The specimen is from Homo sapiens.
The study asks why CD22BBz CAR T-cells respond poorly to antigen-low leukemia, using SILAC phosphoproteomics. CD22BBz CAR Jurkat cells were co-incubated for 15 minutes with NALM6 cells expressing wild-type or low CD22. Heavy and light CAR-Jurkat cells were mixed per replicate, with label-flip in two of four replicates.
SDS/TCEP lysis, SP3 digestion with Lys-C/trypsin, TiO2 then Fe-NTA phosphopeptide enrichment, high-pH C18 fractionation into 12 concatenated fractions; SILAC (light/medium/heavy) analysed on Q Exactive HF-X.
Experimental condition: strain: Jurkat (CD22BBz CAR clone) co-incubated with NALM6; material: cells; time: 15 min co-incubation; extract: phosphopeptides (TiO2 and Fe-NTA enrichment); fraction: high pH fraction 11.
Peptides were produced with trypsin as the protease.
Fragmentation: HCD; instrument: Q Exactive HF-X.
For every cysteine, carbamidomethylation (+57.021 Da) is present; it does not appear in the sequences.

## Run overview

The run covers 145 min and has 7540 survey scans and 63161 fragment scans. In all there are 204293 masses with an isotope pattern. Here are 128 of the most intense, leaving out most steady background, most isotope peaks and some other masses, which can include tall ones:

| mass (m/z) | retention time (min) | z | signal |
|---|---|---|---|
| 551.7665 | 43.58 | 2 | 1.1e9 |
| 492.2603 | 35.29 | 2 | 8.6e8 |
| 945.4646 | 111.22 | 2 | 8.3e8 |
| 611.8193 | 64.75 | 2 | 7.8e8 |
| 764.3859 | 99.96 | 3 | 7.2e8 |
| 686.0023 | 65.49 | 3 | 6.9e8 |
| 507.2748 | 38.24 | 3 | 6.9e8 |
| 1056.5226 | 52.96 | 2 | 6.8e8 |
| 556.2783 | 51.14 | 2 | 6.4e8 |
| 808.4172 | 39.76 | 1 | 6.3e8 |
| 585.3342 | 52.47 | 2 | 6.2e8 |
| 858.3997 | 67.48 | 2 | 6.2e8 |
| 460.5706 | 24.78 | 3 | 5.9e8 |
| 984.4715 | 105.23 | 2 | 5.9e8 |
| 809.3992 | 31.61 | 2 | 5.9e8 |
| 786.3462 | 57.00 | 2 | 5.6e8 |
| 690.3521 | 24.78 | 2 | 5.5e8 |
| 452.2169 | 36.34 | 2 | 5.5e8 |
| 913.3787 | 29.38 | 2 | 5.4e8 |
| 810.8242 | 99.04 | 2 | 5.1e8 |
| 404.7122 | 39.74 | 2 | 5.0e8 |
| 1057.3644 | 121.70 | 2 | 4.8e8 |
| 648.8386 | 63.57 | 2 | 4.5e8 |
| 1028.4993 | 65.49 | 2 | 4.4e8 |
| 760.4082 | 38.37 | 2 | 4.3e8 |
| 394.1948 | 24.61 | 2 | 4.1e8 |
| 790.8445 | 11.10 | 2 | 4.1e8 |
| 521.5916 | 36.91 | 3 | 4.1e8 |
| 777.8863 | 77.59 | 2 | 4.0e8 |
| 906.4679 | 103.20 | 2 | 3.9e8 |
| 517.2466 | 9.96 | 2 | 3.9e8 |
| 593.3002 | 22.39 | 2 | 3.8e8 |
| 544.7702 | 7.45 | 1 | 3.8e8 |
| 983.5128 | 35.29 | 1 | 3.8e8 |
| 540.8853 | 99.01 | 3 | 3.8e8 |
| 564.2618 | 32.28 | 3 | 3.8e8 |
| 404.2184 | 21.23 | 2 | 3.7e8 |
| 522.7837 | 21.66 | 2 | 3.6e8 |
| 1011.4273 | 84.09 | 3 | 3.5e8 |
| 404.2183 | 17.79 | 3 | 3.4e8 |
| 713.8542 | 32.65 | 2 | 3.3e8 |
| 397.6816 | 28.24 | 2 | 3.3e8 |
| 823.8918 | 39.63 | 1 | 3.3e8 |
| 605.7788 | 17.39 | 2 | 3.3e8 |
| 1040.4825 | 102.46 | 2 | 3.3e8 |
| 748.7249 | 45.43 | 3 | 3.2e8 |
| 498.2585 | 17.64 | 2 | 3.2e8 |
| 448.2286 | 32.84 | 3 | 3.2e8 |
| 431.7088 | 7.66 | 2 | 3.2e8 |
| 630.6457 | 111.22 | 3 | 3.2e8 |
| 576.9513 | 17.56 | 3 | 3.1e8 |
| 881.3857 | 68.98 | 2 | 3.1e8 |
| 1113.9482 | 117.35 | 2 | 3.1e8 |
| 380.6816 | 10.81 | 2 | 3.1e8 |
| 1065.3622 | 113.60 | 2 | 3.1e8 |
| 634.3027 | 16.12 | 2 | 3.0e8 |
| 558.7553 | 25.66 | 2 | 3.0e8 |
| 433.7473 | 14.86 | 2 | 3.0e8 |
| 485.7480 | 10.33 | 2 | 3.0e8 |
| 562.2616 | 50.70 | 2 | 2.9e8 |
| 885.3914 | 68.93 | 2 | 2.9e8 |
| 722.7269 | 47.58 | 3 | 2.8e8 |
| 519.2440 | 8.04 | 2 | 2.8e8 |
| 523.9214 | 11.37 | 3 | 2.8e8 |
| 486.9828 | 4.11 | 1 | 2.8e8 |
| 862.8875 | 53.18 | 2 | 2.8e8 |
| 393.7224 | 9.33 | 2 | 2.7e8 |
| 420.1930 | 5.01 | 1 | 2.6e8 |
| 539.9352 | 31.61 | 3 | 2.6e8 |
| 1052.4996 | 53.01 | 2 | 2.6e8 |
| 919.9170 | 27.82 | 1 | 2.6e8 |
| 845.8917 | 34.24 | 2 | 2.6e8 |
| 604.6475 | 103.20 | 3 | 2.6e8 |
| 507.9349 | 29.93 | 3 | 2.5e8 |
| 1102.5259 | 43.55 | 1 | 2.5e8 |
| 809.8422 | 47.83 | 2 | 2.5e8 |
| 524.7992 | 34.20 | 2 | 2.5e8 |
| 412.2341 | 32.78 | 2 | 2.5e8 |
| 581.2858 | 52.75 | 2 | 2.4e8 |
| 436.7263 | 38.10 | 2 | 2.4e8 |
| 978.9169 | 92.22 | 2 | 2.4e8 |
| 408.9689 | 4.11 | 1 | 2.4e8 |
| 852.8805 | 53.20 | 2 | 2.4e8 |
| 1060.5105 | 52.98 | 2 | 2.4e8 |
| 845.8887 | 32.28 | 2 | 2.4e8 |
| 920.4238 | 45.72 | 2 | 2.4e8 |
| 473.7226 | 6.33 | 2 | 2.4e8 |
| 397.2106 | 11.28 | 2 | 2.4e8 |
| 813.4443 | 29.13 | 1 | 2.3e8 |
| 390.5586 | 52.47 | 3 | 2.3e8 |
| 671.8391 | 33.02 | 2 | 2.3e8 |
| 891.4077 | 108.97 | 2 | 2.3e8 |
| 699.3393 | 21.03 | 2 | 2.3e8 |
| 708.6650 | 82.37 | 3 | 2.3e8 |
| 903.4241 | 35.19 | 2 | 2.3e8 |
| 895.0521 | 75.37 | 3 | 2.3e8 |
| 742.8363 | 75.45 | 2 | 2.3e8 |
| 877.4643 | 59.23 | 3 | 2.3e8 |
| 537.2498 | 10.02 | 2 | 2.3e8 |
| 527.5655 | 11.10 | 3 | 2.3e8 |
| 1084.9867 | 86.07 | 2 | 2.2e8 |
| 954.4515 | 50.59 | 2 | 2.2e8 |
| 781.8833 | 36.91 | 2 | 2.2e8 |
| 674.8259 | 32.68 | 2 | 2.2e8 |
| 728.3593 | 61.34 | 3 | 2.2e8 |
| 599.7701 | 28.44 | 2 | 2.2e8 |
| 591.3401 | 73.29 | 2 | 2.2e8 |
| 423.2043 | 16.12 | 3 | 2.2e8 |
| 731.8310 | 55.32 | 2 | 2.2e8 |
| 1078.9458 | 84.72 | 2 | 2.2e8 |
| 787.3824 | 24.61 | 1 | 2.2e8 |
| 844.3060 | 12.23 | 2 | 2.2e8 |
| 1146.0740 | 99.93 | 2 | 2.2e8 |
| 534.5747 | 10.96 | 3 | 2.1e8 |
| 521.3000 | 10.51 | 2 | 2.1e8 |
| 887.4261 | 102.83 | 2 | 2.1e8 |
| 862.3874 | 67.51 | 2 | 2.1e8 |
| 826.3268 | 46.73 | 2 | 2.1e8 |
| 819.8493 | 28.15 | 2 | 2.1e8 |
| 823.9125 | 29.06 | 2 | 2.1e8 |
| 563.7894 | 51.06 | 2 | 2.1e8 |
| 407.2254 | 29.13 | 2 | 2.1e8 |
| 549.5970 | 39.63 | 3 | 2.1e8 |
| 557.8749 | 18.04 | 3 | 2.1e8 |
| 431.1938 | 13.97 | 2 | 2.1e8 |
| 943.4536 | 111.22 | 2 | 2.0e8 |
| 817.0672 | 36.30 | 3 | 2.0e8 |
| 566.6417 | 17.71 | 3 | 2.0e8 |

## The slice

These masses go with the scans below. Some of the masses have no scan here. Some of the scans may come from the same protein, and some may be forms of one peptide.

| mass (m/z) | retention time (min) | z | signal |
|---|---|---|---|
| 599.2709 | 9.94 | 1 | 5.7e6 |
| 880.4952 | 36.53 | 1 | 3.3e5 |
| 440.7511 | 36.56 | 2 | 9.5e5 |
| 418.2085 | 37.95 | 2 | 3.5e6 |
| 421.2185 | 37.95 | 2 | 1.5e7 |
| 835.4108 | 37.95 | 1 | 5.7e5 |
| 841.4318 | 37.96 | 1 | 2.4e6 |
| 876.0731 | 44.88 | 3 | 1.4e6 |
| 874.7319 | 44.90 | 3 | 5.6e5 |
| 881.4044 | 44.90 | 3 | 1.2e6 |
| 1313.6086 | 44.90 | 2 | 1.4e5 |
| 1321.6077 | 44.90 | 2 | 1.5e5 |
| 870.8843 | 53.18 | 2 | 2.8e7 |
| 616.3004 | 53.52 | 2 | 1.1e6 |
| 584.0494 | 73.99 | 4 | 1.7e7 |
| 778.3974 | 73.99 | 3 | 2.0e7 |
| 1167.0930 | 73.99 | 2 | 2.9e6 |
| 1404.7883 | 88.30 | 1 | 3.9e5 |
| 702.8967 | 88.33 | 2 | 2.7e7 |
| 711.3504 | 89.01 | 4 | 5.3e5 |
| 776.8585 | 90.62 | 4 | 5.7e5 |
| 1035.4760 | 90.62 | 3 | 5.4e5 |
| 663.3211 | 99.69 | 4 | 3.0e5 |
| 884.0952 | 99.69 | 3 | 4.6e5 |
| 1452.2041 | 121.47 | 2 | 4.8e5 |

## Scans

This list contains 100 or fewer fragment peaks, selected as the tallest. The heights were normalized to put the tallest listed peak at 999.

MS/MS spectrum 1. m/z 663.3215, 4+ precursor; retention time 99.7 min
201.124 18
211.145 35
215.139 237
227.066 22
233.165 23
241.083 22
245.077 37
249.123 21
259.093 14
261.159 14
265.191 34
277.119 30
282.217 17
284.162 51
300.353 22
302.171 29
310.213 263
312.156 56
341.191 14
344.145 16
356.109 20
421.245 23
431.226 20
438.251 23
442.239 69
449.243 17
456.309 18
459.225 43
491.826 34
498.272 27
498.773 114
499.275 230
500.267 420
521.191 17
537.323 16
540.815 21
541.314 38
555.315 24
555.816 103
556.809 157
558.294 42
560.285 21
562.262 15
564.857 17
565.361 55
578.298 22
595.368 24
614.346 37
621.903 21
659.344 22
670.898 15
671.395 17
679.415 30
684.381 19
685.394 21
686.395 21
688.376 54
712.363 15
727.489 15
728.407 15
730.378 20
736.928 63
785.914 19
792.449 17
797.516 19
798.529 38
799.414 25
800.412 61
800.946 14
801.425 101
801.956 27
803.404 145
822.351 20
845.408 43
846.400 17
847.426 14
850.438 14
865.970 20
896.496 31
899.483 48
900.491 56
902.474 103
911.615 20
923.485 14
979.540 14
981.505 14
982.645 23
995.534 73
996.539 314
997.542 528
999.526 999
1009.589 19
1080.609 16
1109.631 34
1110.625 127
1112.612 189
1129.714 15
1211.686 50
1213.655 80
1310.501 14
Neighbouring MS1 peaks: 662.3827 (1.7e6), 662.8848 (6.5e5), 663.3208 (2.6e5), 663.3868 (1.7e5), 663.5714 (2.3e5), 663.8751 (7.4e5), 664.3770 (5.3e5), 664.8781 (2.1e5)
Best match: TSLFEEDEEDDLFAIAK[Label:2H(4)]DS[Phospho]QK[Label:2H(4)]K[Label:2H(4)] (good, 90%)
From: WASH complex subunit 2A (WASHC2A, Q641Q2)
Fragment ions: b3-18 284.16, b3 302.17, a4 421.25, b4-18 431.23, b4 449.24, y8-98^2+ 456.31, y9-98^2+ 491.83, y9^2+ 540.82, y10-98^2+ 565.36, y5-98 595.37, y10^2+ 614.35, y11-98^2+ 621.90, y11^2+ 670.90, y11^2+ isotope 671.40, y12-98^2+ 679.42, y6-98 727.49, y12^2+ 728.41, y13-98^2+ 736.93, y13^2+ 785.91, y7-98 798.53, b7 822.35, y14^2+ 850.44, y15-98^2+ 865.97, y7 896.50, y8-98 911.62, y16-98^2+ 923.49, y9-98 982.65, y8 1009.59, y9 1080.61, y10-98 1129.71, b11 1310.50

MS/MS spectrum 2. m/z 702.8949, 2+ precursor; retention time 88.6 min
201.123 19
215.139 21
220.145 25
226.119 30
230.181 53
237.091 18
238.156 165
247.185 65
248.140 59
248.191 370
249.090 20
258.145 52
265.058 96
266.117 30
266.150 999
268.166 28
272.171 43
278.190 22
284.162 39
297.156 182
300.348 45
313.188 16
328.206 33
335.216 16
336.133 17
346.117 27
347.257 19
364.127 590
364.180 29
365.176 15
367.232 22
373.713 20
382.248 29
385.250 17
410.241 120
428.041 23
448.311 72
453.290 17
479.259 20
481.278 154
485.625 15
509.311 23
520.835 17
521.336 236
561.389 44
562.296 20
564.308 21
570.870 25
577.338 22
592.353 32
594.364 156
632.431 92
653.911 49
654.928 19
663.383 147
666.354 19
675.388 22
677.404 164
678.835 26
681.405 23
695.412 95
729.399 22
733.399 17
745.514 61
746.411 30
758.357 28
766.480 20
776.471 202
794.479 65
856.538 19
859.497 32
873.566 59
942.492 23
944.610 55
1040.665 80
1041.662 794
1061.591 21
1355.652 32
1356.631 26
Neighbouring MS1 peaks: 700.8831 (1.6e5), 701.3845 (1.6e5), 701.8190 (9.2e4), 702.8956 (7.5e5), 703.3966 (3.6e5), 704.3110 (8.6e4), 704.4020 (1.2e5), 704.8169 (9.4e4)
Best match: S[Phospho]PVPAQIAITVPK[Label:2H(4)] (firm, 99%)
From: Eukaryotic translation initiation factor 4 gamma 3 (EIF4G3, O43432)
Fragment ions: internal TV 201.12, internal IT 215.14, y2-18 230.18, y2 248.19, b2 265.06, b3-98 266.15, internal VPA 268.17, internal PAQ 297.16, internal AQI 313.19, a3 336.13, b3-18 346.12, y3 347.26, b3 364.13, internal PAQI 410.24, y4 448.31, internal PAQIA 481.28, y10^2+ 521.34, y5 561.39, b6-98 562.30, y11^2+ 570.87, internal PAQIAI 594.36, y6 632.43, p-98^2+ 653.91, b7-98 675.39, y7 745.51, y8-17 856.54, y8 873.57, y9 944.61, y10 1041.66

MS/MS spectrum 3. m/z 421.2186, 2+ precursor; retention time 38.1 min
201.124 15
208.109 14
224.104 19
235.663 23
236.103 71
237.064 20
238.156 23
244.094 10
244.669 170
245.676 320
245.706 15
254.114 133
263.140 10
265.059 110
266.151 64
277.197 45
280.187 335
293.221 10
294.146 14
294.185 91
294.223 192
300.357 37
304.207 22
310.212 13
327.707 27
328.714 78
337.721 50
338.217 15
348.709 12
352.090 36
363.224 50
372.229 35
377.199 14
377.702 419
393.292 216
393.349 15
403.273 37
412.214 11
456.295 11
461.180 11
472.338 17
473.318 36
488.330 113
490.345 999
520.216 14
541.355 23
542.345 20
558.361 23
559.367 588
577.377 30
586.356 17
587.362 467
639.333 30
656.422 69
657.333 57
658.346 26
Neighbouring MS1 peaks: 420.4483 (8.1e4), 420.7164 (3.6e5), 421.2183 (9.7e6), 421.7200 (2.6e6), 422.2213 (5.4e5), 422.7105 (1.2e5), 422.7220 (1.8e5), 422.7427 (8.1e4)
Best match: SPS[Phospho]PVLR[Label:13C(6)] (firm, 99%)
From: Eukaryotic translation initiation factor 4 gamma 3 (EIF4G3, O43432)
Fragment ions: internal PS[Phospho]-28 237.06, y4^2+ 245.68, b3-98 254.11, internal PS[Phospho] 265.06, y2-17 277.20, y5-98^2+ 280.19, y2 294.22, internal PVL 310.21, y6-98^2+ 328.71, b3 352.09, p-98^2+ 372.23, y6^2+ 377.70, y3 393.29, p-18^2+ 412.21, internal PS[Phospho]PV 461.18, y4-18 472.34, y4-17 473.32, y4 490.35, y5-98 559.37, y5-18 639.33, y6-98 656.42

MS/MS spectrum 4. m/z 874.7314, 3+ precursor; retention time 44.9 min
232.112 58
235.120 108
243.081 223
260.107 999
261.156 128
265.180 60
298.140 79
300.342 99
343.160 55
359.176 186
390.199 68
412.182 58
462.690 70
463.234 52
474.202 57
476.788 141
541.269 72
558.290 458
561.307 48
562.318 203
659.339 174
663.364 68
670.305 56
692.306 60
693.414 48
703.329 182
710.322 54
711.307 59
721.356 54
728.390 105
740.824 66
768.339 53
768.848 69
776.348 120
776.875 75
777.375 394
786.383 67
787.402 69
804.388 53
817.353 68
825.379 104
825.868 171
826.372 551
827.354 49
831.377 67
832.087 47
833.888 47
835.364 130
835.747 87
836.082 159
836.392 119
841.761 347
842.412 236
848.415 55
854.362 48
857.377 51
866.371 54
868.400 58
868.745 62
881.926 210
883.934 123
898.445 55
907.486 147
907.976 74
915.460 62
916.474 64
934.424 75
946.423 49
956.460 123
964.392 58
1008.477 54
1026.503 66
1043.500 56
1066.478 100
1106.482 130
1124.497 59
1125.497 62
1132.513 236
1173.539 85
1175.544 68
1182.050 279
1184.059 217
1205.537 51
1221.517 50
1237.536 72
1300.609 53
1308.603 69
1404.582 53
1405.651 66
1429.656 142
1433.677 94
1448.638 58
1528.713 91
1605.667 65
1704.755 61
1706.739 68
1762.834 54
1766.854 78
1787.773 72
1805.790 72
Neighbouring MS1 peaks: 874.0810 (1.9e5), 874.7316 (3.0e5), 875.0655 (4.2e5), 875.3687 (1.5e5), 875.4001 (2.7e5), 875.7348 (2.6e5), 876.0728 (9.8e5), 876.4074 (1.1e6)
Best match: MQVDQEEPHVEEQQQQTPAENK (firm, 99%)
From: Heat shock 70 kDa protein 4 (HSPA4, P34932)
Fragment ions: a2 232.11, b2-17 243.08, b2 260.11, y2 261.16, internal PAE 298.14, internal QVD 343.16, b3 359.18, y3 390.20, internal PAEN 412.18, internal EPHV 463.23, b4 474.20, y5-17 541.27, y5 558.29, y6 659.34, y7 787.40, b14^2+ 854.36, y15^2+ 881.93, y8 915.46, y9-17 1026.50, y9 1043.50, y18-17^2+ 1066.48, y19^2+ 1132.51, y20-17^2+ 1173.54, y20^2+ 1182.05, y11 1300.61, y12 1429.66, y13 1528.71, y15 1762.83

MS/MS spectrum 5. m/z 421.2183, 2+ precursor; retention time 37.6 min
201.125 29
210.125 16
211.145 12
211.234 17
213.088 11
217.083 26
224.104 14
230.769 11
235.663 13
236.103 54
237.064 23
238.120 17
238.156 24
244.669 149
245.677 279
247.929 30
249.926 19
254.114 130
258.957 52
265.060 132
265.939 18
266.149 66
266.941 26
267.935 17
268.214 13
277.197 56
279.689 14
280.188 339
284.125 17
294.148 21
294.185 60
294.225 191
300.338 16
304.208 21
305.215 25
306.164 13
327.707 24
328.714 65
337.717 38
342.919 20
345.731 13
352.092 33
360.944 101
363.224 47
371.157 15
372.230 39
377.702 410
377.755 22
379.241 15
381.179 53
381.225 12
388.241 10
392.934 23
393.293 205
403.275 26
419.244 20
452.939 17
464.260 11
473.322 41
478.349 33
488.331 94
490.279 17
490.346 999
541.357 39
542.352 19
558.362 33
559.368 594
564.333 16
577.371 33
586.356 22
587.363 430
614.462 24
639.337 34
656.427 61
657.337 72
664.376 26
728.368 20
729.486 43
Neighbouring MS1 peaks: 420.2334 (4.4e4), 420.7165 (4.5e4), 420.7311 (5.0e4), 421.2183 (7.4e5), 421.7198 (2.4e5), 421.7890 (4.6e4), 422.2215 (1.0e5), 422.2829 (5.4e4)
The same precursor as scan 3 and at about the same time. Shared peaks include scan 3's b3, y2, y3, y4, y4^2+ and y6^2+.
Best match: SPS[Phospho]PVLR[Label:13C(6)] (firm, 98%)
From: Eukaryotic translation initiation factor 4 gamma 3 (EIF4G3, O43432)
Fragment ions: internal PS[Phospho]-28 237.06, y4^2+ 245.68, b3-98 254.11, internal PS[Phospho] 265.06, y2-17 277.20, y5-98^2+ 280.19, y2 294.23, y6-98^2+ 328.71, b3 352.09, p-98^2+ 372.23, y6^2+ 377.70, y3 393.29, y4-17 473.32, y4 490.35, y5-98 559.37, y5-18 639.34, y6-98 656.43

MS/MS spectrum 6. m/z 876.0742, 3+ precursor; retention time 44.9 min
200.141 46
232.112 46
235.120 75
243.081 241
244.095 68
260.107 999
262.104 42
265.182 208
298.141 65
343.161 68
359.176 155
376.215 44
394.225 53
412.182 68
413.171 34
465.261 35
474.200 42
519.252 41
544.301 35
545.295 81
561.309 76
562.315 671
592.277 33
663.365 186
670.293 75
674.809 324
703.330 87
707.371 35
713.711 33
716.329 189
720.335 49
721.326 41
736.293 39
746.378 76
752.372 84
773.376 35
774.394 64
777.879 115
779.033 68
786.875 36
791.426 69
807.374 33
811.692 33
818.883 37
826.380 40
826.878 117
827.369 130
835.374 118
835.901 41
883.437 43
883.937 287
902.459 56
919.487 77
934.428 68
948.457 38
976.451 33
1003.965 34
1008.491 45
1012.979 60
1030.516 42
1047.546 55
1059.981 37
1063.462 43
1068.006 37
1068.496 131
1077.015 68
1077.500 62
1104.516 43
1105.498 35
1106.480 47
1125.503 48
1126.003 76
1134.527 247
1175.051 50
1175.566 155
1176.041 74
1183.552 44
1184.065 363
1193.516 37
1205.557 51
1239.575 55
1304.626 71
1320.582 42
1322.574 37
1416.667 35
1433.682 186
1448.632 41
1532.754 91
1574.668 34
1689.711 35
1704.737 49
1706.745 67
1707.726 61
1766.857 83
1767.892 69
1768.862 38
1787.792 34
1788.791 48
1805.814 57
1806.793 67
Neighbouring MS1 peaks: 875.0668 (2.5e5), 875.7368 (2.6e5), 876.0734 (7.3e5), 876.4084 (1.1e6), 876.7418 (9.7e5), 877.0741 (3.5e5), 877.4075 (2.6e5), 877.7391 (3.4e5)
Against scan 4, the neutral mass is about 4.03 Da heavier. Shared peaks include scan 4's b2, b3 and b4. Shifted by that mass: that scan's y2 to 265.18, y3 to 394.23, y5 to 562.32, y6 to 663.37, y7 to 791.43.
Best match: MQVDQEEPHVEEQQQQTPAENK[Label:2H(4)] (firm, 99%)
From: Heat shock 70 kDa protein 4 (HSPA4, P34932)
Fragment ions: a2 232.11, internal PH 235.12, b2-17 243.08, internal DQ 244.10, b2 260.11, y2 265.18, internal PAE 298.14, internal QVD 343.16, b3 359.18, y3-18 376.22, y3 394.23, internal PAEN 412.18, y4 465.26, b4 474.20, y5-18 544.30, y5-17 545.30, y5 562.32, internal PHVEE 592.28, y6 663.37, internal PHVEEQ 720.34, y7-17 774.39, y7 791.43, y15^2+ 883.94, y8-17 902.46, y8 919.49, y16^2+ 948.46, y17-18^2+ 1003.97, y17^2+ 1012.98, y9-17 1030.52, y9 1047.55, y18-18^2+ 1068.01, y18-17^2+ 1068.50, y18^2+ 1077.02, y19-18^2+ 1125.50, y19-17^2+ 1126.00, y19^2+ 1134.53, y20-18^2+ 1175.05, y20^2+ 1184.07, b10 1193.52, y21-17^2+ 1239.58, y11 1304.63, b11 1322.57, y12-17 1416.67, y12 1433.68, y13 1532.75, b14-18 1689.71, b14 1707.73, y15 1766.86

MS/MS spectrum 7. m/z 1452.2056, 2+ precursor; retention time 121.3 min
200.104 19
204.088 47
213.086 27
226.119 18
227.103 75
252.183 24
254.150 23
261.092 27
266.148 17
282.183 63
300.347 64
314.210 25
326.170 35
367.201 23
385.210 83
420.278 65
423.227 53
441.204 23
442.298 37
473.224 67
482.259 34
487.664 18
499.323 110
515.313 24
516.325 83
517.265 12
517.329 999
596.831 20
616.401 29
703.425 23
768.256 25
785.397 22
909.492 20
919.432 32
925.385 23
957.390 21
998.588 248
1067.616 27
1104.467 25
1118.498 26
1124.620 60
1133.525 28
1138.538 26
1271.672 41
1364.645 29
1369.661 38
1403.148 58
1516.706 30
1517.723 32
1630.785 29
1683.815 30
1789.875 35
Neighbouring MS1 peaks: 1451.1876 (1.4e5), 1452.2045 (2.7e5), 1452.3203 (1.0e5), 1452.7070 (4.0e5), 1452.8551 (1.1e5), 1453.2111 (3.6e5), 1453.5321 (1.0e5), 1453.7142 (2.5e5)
Best match: VSLLFEDDVDSGGSLFGS[Phospho]PPTSVPPATK[Label:2H(4)] (good, 90%)
From: WASH complex subunit 2A (WASHC2A, Q641Q2) (or a close relative)
Fragment ions: y2 252.18, internal PPA 266.15, b3-18 282.18, y4 420.28, internal PPTSV 482.26, y5-18 499.32, y5 517.33, y6 616.40, y7 703.43, y15^2+ 785.40, b8 919.43, y10 998.59, y11-98 1067.62, y12-98 1124.62, b10 1133.53, y13-98 1271.67, y13 1369.66, b15-18 1516.71, y17 1683.82

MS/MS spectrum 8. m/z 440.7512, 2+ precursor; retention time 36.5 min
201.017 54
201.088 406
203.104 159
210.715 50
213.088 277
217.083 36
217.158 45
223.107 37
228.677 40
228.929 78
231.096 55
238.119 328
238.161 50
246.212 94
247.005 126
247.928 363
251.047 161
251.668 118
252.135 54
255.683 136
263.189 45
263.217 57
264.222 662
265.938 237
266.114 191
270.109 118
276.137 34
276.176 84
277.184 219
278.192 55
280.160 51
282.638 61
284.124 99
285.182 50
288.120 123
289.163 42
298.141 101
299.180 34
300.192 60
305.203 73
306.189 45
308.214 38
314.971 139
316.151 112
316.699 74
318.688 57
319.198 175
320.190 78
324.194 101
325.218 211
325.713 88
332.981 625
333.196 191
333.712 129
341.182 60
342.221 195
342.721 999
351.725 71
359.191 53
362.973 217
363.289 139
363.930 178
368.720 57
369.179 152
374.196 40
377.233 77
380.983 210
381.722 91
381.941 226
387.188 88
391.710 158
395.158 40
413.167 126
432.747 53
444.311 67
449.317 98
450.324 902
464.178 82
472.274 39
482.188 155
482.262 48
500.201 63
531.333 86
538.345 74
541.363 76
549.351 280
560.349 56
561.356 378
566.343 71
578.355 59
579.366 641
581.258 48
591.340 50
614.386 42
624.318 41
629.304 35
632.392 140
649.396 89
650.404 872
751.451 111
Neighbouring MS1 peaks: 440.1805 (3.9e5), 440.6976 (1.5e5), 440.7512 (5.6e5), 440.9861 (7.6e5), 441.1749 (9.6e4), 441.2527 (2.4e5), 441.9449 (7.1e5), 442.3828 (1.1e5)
Best match: ETAESVLK[Label:2H(4)] (firm, 99%)
From: Heat shock 70 kDa protein 4 (HSPA4, P34932)
Fragment ions: a2 203.10, b2-18 213.09, b2 231.10, y2-18 246.21, y2 264.22, internal AES-18 270.11, b3-18 284.12, internal AES 288.12, internal ESV-18 298.14, internal SVL 300.19, internal ESV 316.15, y6-18^2+ 316.70, y3 363.29, internal AESV 387.19, b4-18 413.17, y4 450.32, b5-18 500.20, y5-18 561.36, y5 579.37, y6-18 632.39, y6 650.40, y7 751.45

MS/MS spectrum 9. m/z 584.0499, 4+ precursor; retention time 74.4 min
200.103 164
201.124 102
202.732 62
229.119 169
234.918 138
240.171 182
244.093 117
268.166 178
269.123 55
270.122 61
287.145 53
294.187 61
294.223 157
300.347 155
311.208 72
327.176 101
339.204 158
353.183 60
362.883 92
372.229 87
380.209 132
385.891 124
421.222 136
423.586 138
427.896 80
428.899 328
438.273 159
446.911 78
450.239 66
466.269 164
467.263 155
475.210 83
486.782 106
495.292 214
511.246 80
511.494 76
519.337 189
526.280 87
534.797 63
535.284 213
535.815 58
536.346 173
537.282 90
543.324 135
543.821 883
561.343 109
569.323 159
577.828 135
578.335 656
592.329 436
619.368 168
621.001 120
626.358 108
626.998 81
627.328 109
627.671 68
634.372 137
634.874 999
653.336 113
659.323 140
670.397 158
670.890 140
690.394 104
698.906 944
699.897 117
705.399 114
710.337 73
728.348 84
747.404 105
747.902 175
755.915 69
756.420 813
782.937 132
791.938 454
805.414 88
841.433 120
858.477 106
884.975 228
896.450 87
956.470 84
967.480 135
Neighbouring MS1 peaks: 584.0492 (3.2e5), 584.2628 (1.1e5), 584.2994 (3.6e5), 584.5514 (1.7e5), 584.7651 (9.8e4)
Best match: GPIAQWADGAIS[Phospho]PNGHR[Label:13C(6)]PQLR[Label:13C(6)] (firm, 99%)
From: WASH complex subunit 2A (WASHC2A, Q641Q2) (or a close relative)
Fragment ions: internal AQ 200.10, a3 240.17, internal ADG 244.09, b3 268.17, internal PNG 269.12, y2 294.22, a4 311.21, b4 339.20, y9^3+ 362.88, y7^2+ 438.27, b5-17 450.24, b5 467.26, y8-17^2+ 486.78, y8^2+ 495.29, y4 519.34, y14^3+ 537.28, y9^2+ 543.82, y10-98^2+ 578.34, y10^2+ 627.33, y11-98^2+ 634.87, b6 653.34, y12-98^2+ 670.40, y13-98^2+ 698.91, y13^2+ 747.90, y14-98^2+ 756.42, y15-98^2+ 791.94, y14^2+ 805.41, y16-98^2+ 884.98, b18^2+ 956.47, b10 967.48

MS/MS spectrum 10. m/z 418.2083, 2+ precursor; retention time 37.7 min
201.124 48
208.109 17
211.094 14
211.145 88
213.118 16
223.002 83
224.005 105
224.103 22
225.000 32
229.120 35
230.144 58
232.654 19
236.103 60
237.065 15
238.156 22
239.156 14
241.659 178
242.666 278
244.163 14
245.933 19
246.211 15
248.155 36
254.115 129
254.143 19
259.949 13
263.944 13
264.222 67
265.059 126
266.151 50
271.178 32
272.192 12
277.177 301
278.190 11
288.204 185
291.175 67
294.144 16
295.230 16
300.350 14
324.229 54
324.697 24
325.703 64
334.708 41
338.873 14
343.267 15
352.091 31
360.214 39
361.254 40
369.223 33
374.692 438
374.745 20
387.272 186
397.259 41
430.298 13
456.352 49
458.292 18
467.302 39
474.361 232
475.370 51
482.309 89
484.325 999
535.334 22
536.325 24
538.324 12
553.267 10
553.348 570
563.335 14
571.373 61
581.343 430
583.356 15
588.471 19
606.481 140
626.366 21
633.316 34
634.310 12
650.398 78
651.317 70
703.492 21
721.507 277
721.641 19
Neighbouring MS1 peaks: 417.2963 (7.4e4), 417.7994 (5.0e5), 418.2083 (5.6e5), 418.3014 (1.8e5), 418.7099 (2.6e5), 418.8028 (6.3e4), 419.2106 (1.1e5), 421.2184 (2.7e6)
Relative to scan 5, this peptide measures about 6.02 Da lighter. Shared peaks include that scan's b3. Moved by the same mass, divided by the ion's charge: that scan's y2 to 288.20, y3 to 387.27, y4 to 484.33, y4^2+ to 242.67, y6^2+ to 374.69.
Best match: SPS[Phospho]PVLR (firm, 98%)
From: Eukaryotic translation initiation factor 4 gamma 3 (EIF4G3, O43432)
Fragment ions: internal PS[Phospho]-28 237.07, y4^2+ 242.67, b3-98 254.12, internal PS[Phospho] 265.06, y2-17 271.18, y5-98^2+ 277.18, y2 288.20, y6-98^2+ 325.70, b3 352.09, p-98^2+ 369.22, y6^2+ 374.69, y3 387.27, y4-17 467.30, y4 484.33, y5-98 553.35, y5-18 633.32, y6-98 650.40, y5 651.32

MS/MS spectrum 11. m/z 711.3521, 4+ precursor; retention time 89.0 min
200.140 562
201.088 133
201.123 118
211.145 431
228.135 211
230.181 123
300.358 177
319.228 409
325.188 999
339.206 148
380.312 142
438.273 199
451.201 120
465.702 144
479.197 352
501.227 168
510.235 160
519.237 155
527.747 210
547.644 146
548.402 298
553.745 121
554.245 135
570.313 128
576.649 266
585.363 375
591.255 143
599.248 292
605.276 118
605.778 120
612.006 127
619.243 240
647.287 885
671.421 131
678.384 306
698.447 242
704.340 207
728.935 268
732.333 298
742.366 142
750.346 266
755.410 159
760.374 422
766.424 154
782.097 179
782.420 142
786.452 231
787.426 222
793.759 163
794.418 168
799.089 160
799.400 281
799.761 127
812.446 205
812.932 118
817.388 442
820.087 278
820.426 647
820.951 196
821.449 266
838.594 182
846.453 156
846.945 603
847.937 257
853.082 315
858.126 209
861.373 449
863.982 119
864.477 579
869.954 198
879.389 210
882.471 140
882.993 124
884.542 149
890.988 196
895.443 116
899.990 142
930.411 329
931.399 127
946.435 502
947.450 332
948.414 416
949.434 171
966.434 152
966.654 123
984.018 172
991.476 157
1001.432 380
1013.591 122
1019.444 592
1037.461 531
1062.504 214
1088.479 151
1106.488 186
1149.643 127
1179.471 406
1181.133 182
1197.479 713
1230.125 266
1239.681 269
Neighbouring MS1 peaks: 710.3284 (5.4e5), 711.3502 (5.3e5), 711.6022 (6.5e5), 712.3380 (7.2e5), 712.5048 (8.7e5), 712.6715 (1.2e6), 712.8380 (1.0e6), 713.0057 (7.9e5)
Best match: SPM[Oxidation]FPALGEASS[Phospho]DDDLFQSAK[Label:2H(4)]PK[Label:2H(4)]PAK[Label:2H(4)] (fair, 80%) or SPM[Oxidation]FPALGEAS[Phospho]SDDDLFQSAK[Label:2H(4)]PK[Label:2H(4)]PAK[Label:2H(4)] (speculative, 20%)
From: WASH complex subunit 2A (WASHC2A, Q641Q2) (or a close relative)
Fragment ions, assuming the first: y3 319.23, internal PALG 339.21, a4 451.20, b4 479.20, y5 548.40, b6 647.29, y12^2+ 671.42, y13^2+ 728.94, b7-18 742.37, b7 760.37, y14^2+ 786.45, b8 817.39, y15-98^2+ 820.95, y15-98^2+ isotope 821.45, y8 838.59, y16-98^2+ 864.48, y15^2+ 869.95, y17-98^2+ 899.99, b9 946.44, y9 966.65

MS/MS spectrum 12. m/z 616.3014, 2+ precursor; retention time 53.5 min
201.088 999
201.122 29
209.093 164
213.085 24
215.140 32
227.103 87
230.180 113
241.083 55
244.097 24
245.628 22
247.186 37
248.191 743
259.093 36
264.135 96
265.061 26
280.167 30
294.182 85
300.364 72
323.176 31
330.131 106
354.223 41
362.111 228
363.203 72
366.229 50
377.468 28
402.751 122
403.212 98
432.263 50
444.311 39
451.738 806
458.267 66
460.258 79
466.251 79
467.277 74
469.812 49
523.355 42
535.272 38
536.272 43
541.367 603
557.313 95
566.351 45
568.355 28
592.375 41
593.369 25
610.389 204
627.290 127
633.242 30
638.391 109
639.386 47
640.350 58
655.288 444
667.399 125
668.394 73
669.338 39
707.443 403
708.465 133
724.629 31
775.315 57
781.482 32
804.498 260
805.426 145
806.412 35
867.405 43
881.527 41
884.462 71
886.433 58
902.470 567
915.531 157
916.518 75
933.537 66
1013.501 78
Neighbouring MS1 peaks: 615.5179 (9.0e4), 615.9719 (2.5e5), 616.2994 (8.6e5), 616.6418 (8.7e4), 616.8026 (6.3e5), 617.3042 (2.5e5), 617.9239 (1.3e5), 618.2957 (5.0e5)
Best match: AEEPPS[Phospho]PPVPK[Label:2H(4)] (firm, 99%)
From: DDB1- and CUL4-associated factor 5 (DCAF5, Q96JK2)
Fragment ions: b2 201.09, internal EP-18 209.09, internal EP 227.10, y2-18 230.18, internal EE-18 241.08, y2 248.19, internal EE 259.09, internal PS[Phospho] 265.06, internal PPV 294.18, b3 330.13, y7-98^2+ 354.22, internal PPS[Phospho] 362.11, y8-98^2+ 402.75, y7^2+ 403.21, y4 444.31, y8^2+ 451.74, y9-98^2+ 467.28, y5 541.37, y6-98 610.39, internal PPS[Phospho]PPV 655.29, y7-98 707.44, y8-98 804.50, y8-18 884.46, b9-98 886.43, y8 902.47, y9-98 933.54, y9-18 1013.50

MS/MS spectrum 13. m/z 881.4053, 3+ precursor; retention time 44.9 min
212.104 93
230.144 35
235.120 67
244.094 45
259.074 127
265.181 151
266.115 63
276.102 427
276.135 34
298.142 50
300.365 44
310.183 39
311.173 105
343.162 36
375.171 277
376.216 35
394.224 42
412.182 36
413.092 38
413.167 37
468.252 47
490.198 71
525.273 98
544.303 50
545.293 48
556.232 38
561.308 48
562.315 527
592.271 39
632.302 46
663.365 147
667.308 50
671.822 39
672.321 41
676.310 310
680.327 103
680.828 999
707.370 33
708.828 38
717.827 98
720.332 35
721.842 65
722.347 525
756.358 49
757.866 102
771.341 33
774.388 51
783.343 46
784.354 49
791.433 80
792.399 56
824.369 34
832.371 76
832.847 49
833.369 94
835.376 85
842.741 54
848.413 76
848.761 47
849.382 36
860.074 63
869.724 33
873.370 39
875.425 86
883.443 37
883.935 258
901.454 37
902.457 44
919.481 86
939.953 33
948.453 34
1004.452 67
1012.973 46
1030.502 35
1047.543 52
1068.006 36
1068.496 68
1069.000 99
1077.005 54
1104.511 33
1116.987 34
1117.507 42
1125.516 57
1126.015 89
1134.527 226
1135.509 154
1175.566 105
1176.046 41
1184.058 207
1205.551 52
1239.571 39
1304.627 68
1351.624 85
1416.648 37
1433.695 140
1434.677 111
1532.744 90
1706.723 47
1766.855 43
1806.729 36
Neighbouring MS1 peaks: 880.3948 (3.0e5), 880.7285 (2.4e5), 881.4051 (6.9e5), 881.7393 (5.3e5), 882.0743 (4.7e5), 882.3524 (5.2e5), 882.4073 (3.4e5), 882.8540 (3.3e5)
Against scan 6, the neutral mass is about 15.99 Da heavier. Shared peaks include that scan's y13, y15, y15^2+, y16^2+, y17^2+, y18^2+, y19^2+ and y20^2+. Moved by the same mass: that scan's b2 to 276.10, b3 to 375.17, b4 to 490.20.
Best match: M[Oxidation]QVDQEEPHVEEQQQQTPAENK[Label:2H(4)] (firm, 99%)
From: Heat shock 70 kDa protein 4 (HSPA4, P34932)
Fragment ions: b2-64 212.10, internal PH 235.12, internal DQ 244.09, b2-17 259.07, y2 265.18, b2 276.10, internal PAE 298.14, b3-64 311.17, internal QVD 343.16, b3 375.17, y3-18 376.22, y3 394.22, internal PAEN 412.18, b4 490.20, y5-18 544.30, y5-17 545.29, y5 562.32, internal PHVEE 592.27, y6 663.37, y12-17^2+ 708.83, internal PHVEEQ 720.33, y13-18^2+ 757.87, y7-17 774.39, y7 791.43, p-64^3+ 860.07, y15-17^2+ 875.43, y15^2+ 883.94, y8-18 901.45, y8-17 902.46, y8 919.48, y16-17^2+ 939.95, y16^2+ 948.45, y17-17^2+ 1004.45, y17^2+ 1012.97, y9-17 1030.50, y9 1047.54, y18-18^2+ 1068.01, y18-17^2+ 1068.50, y18-17^2+ isotope 1069.00, y18^2+ 1077.01, y19-18^2+ 1125.52, y19-17^2+ 1126.02, y19^2+ 1134.53, y20^2+ 1184.06, y21-17^2+ 1239.57, y11 1304.63, y12-17 1416.65, y12 1433.70, y13 1532.74, b14-17 1706.72, y15 1766.86

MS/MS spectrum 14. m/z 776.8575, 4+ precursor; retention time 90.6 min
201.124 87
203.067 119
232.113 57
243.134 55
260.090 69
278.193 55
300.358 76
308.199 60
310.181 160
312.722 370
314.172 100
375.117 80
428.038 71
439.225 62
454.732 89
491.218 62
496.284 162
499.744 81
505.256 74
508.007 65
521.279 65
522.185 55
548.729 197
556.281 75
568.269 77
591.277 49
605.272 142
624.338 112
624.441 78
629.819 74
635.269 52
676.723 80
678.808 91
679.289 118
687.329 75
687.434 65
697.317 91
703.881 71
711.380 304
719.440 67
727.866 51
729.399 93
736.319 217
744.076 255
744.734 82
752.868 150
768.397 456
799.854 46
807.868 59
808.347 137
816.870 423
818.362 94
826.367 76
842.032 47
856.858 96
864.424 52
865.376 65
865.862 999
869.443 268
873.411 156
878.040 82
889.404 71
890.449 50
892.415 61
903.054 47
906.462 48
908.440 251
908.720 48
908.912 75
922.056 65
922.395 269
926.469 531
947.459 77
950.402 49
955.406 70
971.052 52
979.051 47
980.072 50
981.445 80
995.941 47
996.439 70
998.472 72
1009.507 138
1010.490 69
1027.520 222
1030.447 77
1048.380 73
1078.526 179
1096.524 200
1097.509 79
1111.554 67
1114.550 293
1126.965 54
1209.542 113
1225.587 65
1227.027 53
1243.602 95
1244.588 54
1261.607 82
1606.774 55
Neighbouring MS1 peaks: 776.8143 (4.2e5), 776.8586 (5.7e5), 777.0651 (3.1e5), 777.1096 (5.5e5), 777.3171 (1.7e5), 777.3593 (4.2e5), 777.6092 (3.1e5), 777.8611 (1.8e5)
Best match: SLGHS[Phospho]R[Label:13C(6)]GEADLFDSGDIFSTGTGSQSVER[Label:13C(6)] (good, 90%) or S[Phospho]LGHSR[Label:13C(6)]GEADLFDSGDIFSTGTGSQSVER[Label:13C(6)] (speculative, 5%)
From: WASH complex subunit 2A (WASHC2A, Q641Q2) (or a close relative)
Fragment ions, assuming the first: b2 201.12, internal DS 203.07, internal DSG 260.09, y2 310.18, internal DSGD 375.12, y9-18^2+ 454.73, b9^2+ 491.22, y4 496.28, b10-98^2+ 499.74, y10-18^2+ 505.26, b10^2+ 548.73, b11-98^2+ 556.28, b11^2+ 605.27, y5 624.34, b12-98^2+ 629.82, b12^2+ 678.81, b13-98^2+ 687.33, y6 711.38, b13^2+ 736.32, y7 768.40, b15^2+ 808.35, b16-98^2+ 816.87, b16-18^2+ 856.86, b16^2+ 865.86, y8 869.44, b17-98^2+ 873.41, b17^2+ 922.40, y9 926.47, b18^2+ 995.94, b18^2+ isotope 996.44, b10-98 998.47, y10-18 1009.51, y10-17 1010.49, y10 1027.52, b19-18^2+ 1030.45, y11-18 1096.52, y11-17 1097.51, b11-98 1111.55, y11 1114.55, b11 1209.54, y12-18 1243.60, y12-17 1244.59, y12 1261.61

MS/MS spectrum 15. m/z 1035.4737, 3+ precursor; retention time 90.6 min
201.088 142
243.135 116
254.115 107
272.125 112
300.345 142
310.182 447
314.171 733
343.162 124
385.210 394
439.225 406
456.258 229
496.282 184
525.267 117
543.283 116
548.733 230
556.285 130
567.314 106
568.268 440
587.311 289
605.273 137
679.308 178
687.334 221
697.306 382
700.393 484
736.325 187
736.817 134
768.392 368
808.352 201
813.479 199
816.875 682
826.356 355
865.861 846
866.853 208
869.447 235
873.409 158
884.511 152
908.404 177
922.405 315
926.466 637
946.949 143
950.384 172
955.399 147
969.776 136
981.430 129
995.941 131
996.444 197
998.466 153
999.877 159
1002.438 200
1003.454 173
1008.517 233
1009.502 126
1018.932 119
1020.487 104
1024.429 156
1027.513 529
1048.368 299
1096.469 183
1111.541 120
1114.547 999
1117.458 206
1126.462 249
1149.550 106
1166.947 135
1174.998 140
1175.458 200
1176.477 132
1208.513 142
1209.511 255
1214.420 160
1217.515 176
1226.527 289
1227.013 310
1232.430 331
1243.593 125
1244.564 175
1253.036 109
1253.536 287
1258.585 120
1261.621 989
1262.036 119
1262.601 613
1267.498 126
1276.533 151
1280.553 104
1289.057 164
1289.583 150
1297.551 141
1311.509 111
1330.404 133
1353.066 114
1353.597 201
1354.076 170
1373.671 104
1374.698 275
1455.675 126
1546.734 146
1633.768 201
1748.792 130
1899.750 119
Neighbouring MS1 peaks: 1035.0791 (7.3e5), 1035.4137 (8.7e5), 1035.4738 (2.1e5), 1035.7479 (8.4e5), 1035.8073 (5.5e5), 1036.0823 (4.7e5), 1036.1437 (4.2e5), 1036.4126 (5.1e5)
Same neutral mass as scan 14, at another charge and at about the same time. Shared peaks include that scan's y2, y4, y7, y8, y9, y10, y11 and y12.
Best match: SLGHS[Phospho]R[Label:13C(6)]GEADLFDSGDIFSTGTGSQSVER[Label:13C(6)] (fair, 70%) or S[Phospho]LGHSR[Label:13C(6)]GEADLFDSGDIFSTGTGSQSVER[Label:13C(6)] (speculative, 30%)
From: WASH complex subunit 2A (WASHC2A, Q641Q2) (or a close relative)
Fragment ions, assuming the first: internal EA 201.09, y2 310.18, y4 496.28, b10^2+ 548.73, b11-98^2+ 556.29, b11^2+ 605.27, b13-98^2+ 687.33, b13^2+ 736.33, y7 768.39, b15^2+ 808.35, b16-98^2+ 816.88, b16^2+ 865.86, y8 869.45, b17-98^2+ 873.41, b17^2+ 922.41, y9 926.47, b18-98^2+ 946.95, b9 981.43, b18^2+ 995.94, b18^2+ isotope 996.44, b10-98 998.47, y10-18 1009.50, y10 1027.51, b10 1096.47, y11 1114.55, y12-18 1243.59, y12 1261.62, b13-98 1373.67, y13 1374.70, y15 1546.73, y16 1633.77, y17 1748.79

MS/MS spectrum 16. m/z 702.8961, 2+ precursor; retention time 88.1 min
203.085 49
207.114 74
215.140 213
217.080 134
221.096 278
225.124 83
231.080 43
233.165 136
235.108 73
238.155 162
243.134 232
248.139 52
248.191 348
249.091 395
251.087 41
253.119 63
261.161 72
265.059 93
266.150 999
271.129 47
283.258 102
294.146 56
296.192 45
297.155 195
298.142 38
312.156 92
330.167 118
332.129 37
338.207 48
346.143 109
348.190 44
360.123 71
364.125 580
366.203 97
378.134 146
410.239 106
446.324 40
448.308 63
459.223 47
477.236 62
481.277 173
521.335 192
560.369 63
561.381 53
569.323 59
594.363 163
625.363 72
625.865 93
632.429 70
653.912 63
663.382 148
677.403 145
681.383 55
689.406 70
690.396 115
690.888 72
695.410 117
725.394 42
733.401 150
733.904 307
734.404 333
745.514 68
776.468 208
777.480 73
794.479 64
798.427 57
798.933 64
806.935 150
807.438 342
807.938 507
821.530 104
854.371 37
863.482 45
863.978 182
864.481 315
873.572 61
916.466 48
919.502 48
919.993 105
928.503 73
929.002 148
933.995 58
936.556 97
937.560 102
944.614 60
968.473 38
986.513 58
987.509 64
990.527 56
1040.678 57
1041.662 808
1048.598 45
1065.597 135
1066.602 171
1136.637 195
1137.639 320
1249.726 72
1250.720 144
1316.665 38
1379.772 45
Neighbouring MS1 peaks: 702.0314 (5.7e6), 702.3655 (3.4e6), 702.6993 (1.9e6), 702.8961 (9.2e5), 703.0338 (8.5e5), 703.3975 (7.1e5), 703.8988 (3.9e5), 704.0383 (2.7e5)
The same precursor as scan 2 and at about the same time. Recurring here: that scan's y2, y4, y6, y7, y8, y9, y10 and y10^2+.
Best match: S[Phospho]PVPAQIAITVPK[Label:2H(4)] (firm, 99%)
From: Eukaryotic translation initiation factor 4 gamma 3 (EIF4G3, O43432)
Fragment ions: y2 248.19, b2 265.06, b3-98 266.15, internal PAQ 297.16, b3 364.13, internal PAQI 410.24, y4 448.31, internal PAQIA 481.28, y10^2+ 521.34, internal PAQIAI 594.36, y6 632.43, p-98^2+ 653.91, y7 745.51, y8 873.57, y9 944.61, y10 1041.66

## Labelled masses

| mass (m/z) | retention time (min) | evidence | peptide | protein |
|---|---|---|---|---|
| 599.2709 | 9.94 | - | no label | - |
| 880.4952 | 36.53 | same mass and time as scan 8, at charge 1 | ETAESVLK[Label:2H(4)] | HSPA4 |
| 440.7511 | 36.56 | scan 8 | ETAESVLK[Label:2H(4)] | HSPA4 |
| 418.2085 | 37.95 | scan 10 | SPS[Phospho]PVLR | EIF4G3 |
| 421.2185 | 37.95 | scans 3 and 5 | SPS[Phospho]PVLR[Label:13C(6)] | EIF4G3 |
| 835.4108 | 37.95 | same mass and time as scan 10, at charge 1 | SPS[Phospho]PVLR | EIF4G3 |
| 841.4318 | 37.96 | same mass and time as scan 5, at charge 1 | SPS[Phospho]PVLR[Label:13C(6)] | EIF4G3 |
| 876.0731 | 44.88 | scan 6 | MQVDQEEPHVEEQQQQTPAENK[Label:2H(4)] | HSPA4 |
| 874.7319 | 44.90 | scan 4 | MQVDQEEPHVEEQQQQTPAENK | HSPA4 |
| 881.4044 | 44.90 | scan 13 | M[Oxidation]QVDQEEPHVEEQQQQTPAENK[Label:2H(4)] | HSPA4 |
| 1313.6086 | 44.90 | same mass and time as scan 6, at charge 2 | MQVDQEEPHVEEQQQQTPAENK[Label:2H(4)] | HSPA4 |
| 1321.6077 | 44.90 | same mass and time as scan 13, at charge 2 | M[Oxidation]QVDQEEPHVEEQQQQTPAENK[Label:2H(4)] | HSPA4 |
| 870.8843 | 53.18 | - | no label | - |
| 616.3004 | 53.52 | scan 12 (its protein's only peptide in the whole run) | AEEPPS[Phospho]PPVPK[Label:2H(4)] | DCAF5 (rests on one peptide) |
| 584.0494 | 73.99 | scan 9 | GPIAQWADGAIS[Phospho]PNGHR[Label:13C(6)]PQLR[Label:13C(6)] | WASHC2A (or a close relative) |
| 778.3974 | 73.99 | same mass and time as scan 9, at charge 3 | GPIAQWADGAIS[Phospho]PNGHR[Label:13C(6)]PQLR[Label:13C(6)] | WASHC2A (or a close relative) |
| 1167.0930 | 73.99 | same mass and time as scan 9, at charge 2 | GPIAQWADGAIS[Phospho]PNGHR[Label:13C(6)]PQLR[Label:13C(6)] | WASHC2A (or a close relative) |
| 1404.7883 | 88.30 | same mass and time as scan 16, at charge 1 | S[Phospho]PVPAQIAITVPK[Label:2H(4)] | EIF4G3 |
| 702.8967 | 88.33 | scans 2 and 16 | S[Phospho]PVPAQIAITVPK[Label:2H(4)] | EIF4G3 |
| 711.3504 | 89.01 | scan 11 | SPM[Oxidation]FPALGEASS[Phospho]DDDLFQSAK[Label:2H(4)]PK[Label:2H(4)]PAK[Label:2H(4)] (site uncertain) | WASHC2A (or a close relative) |
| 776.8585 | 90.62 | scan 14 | SLGHS[Phospho]R[Label:13C(6)]GEADLFDSGDIFSTGTGSQSVER[Label:13C(6)] (site uncertain) | WASHC2A (or a close relative) |
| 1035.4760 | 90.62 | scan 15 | SLGHS[Phospho]R[Label:13C(6)]GEADLFDSGDIFSTGTGSQSVER[Label:13C(6)] (site uncertain) | WASHC2A (or a close relative) |
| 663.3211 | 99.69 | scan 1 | TSLFEEDEEDDLFAIAK[Label:2H(4)]DS[Phospho]QK[Label:2H(4)]K[Label:2H(4)] | WASHC2A |
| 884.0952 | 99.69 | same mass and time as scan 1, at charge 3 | TSLFEEDEEDDLFAIAK[Label:2H(4)]DS[Phospho]QK[Label:2H(4)]K[Label:2H(4)] | WASHC2A |
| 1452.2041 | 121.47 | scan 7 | VSLLFEDDVDSGGSLFGS[Phospho]PPTSVPPATK[Label:2H(4)] | WASHC2A (or a close relative) |

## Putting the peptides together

- Scans 1, 7, 9, 11, 14 and 15: 5 peptides of WASH complex subunit 2A (WASHC2A, Q641Q2). These scans cover residues 662-683, 687-714, 1064-1084, 1119-1147 and 1169-1194 of its 1341 residues. 4 of the peptides could also come from a close relative.
- Scans 2, 3, 5, 10 and 16: 2 peptides of Eukaryotic translation initiation factor 4 gamma 3 (EIF4G3, O43432). These scans cover residues 230-236 and 495-507 of its 1585 residues.
- Scans 4, 6, 8 and 13: 2 peptides of Heat shock 70 kDa protein 4 (HSPA4, P34932). These scans cover residues 127-134 and 522-543 of its 840 residues.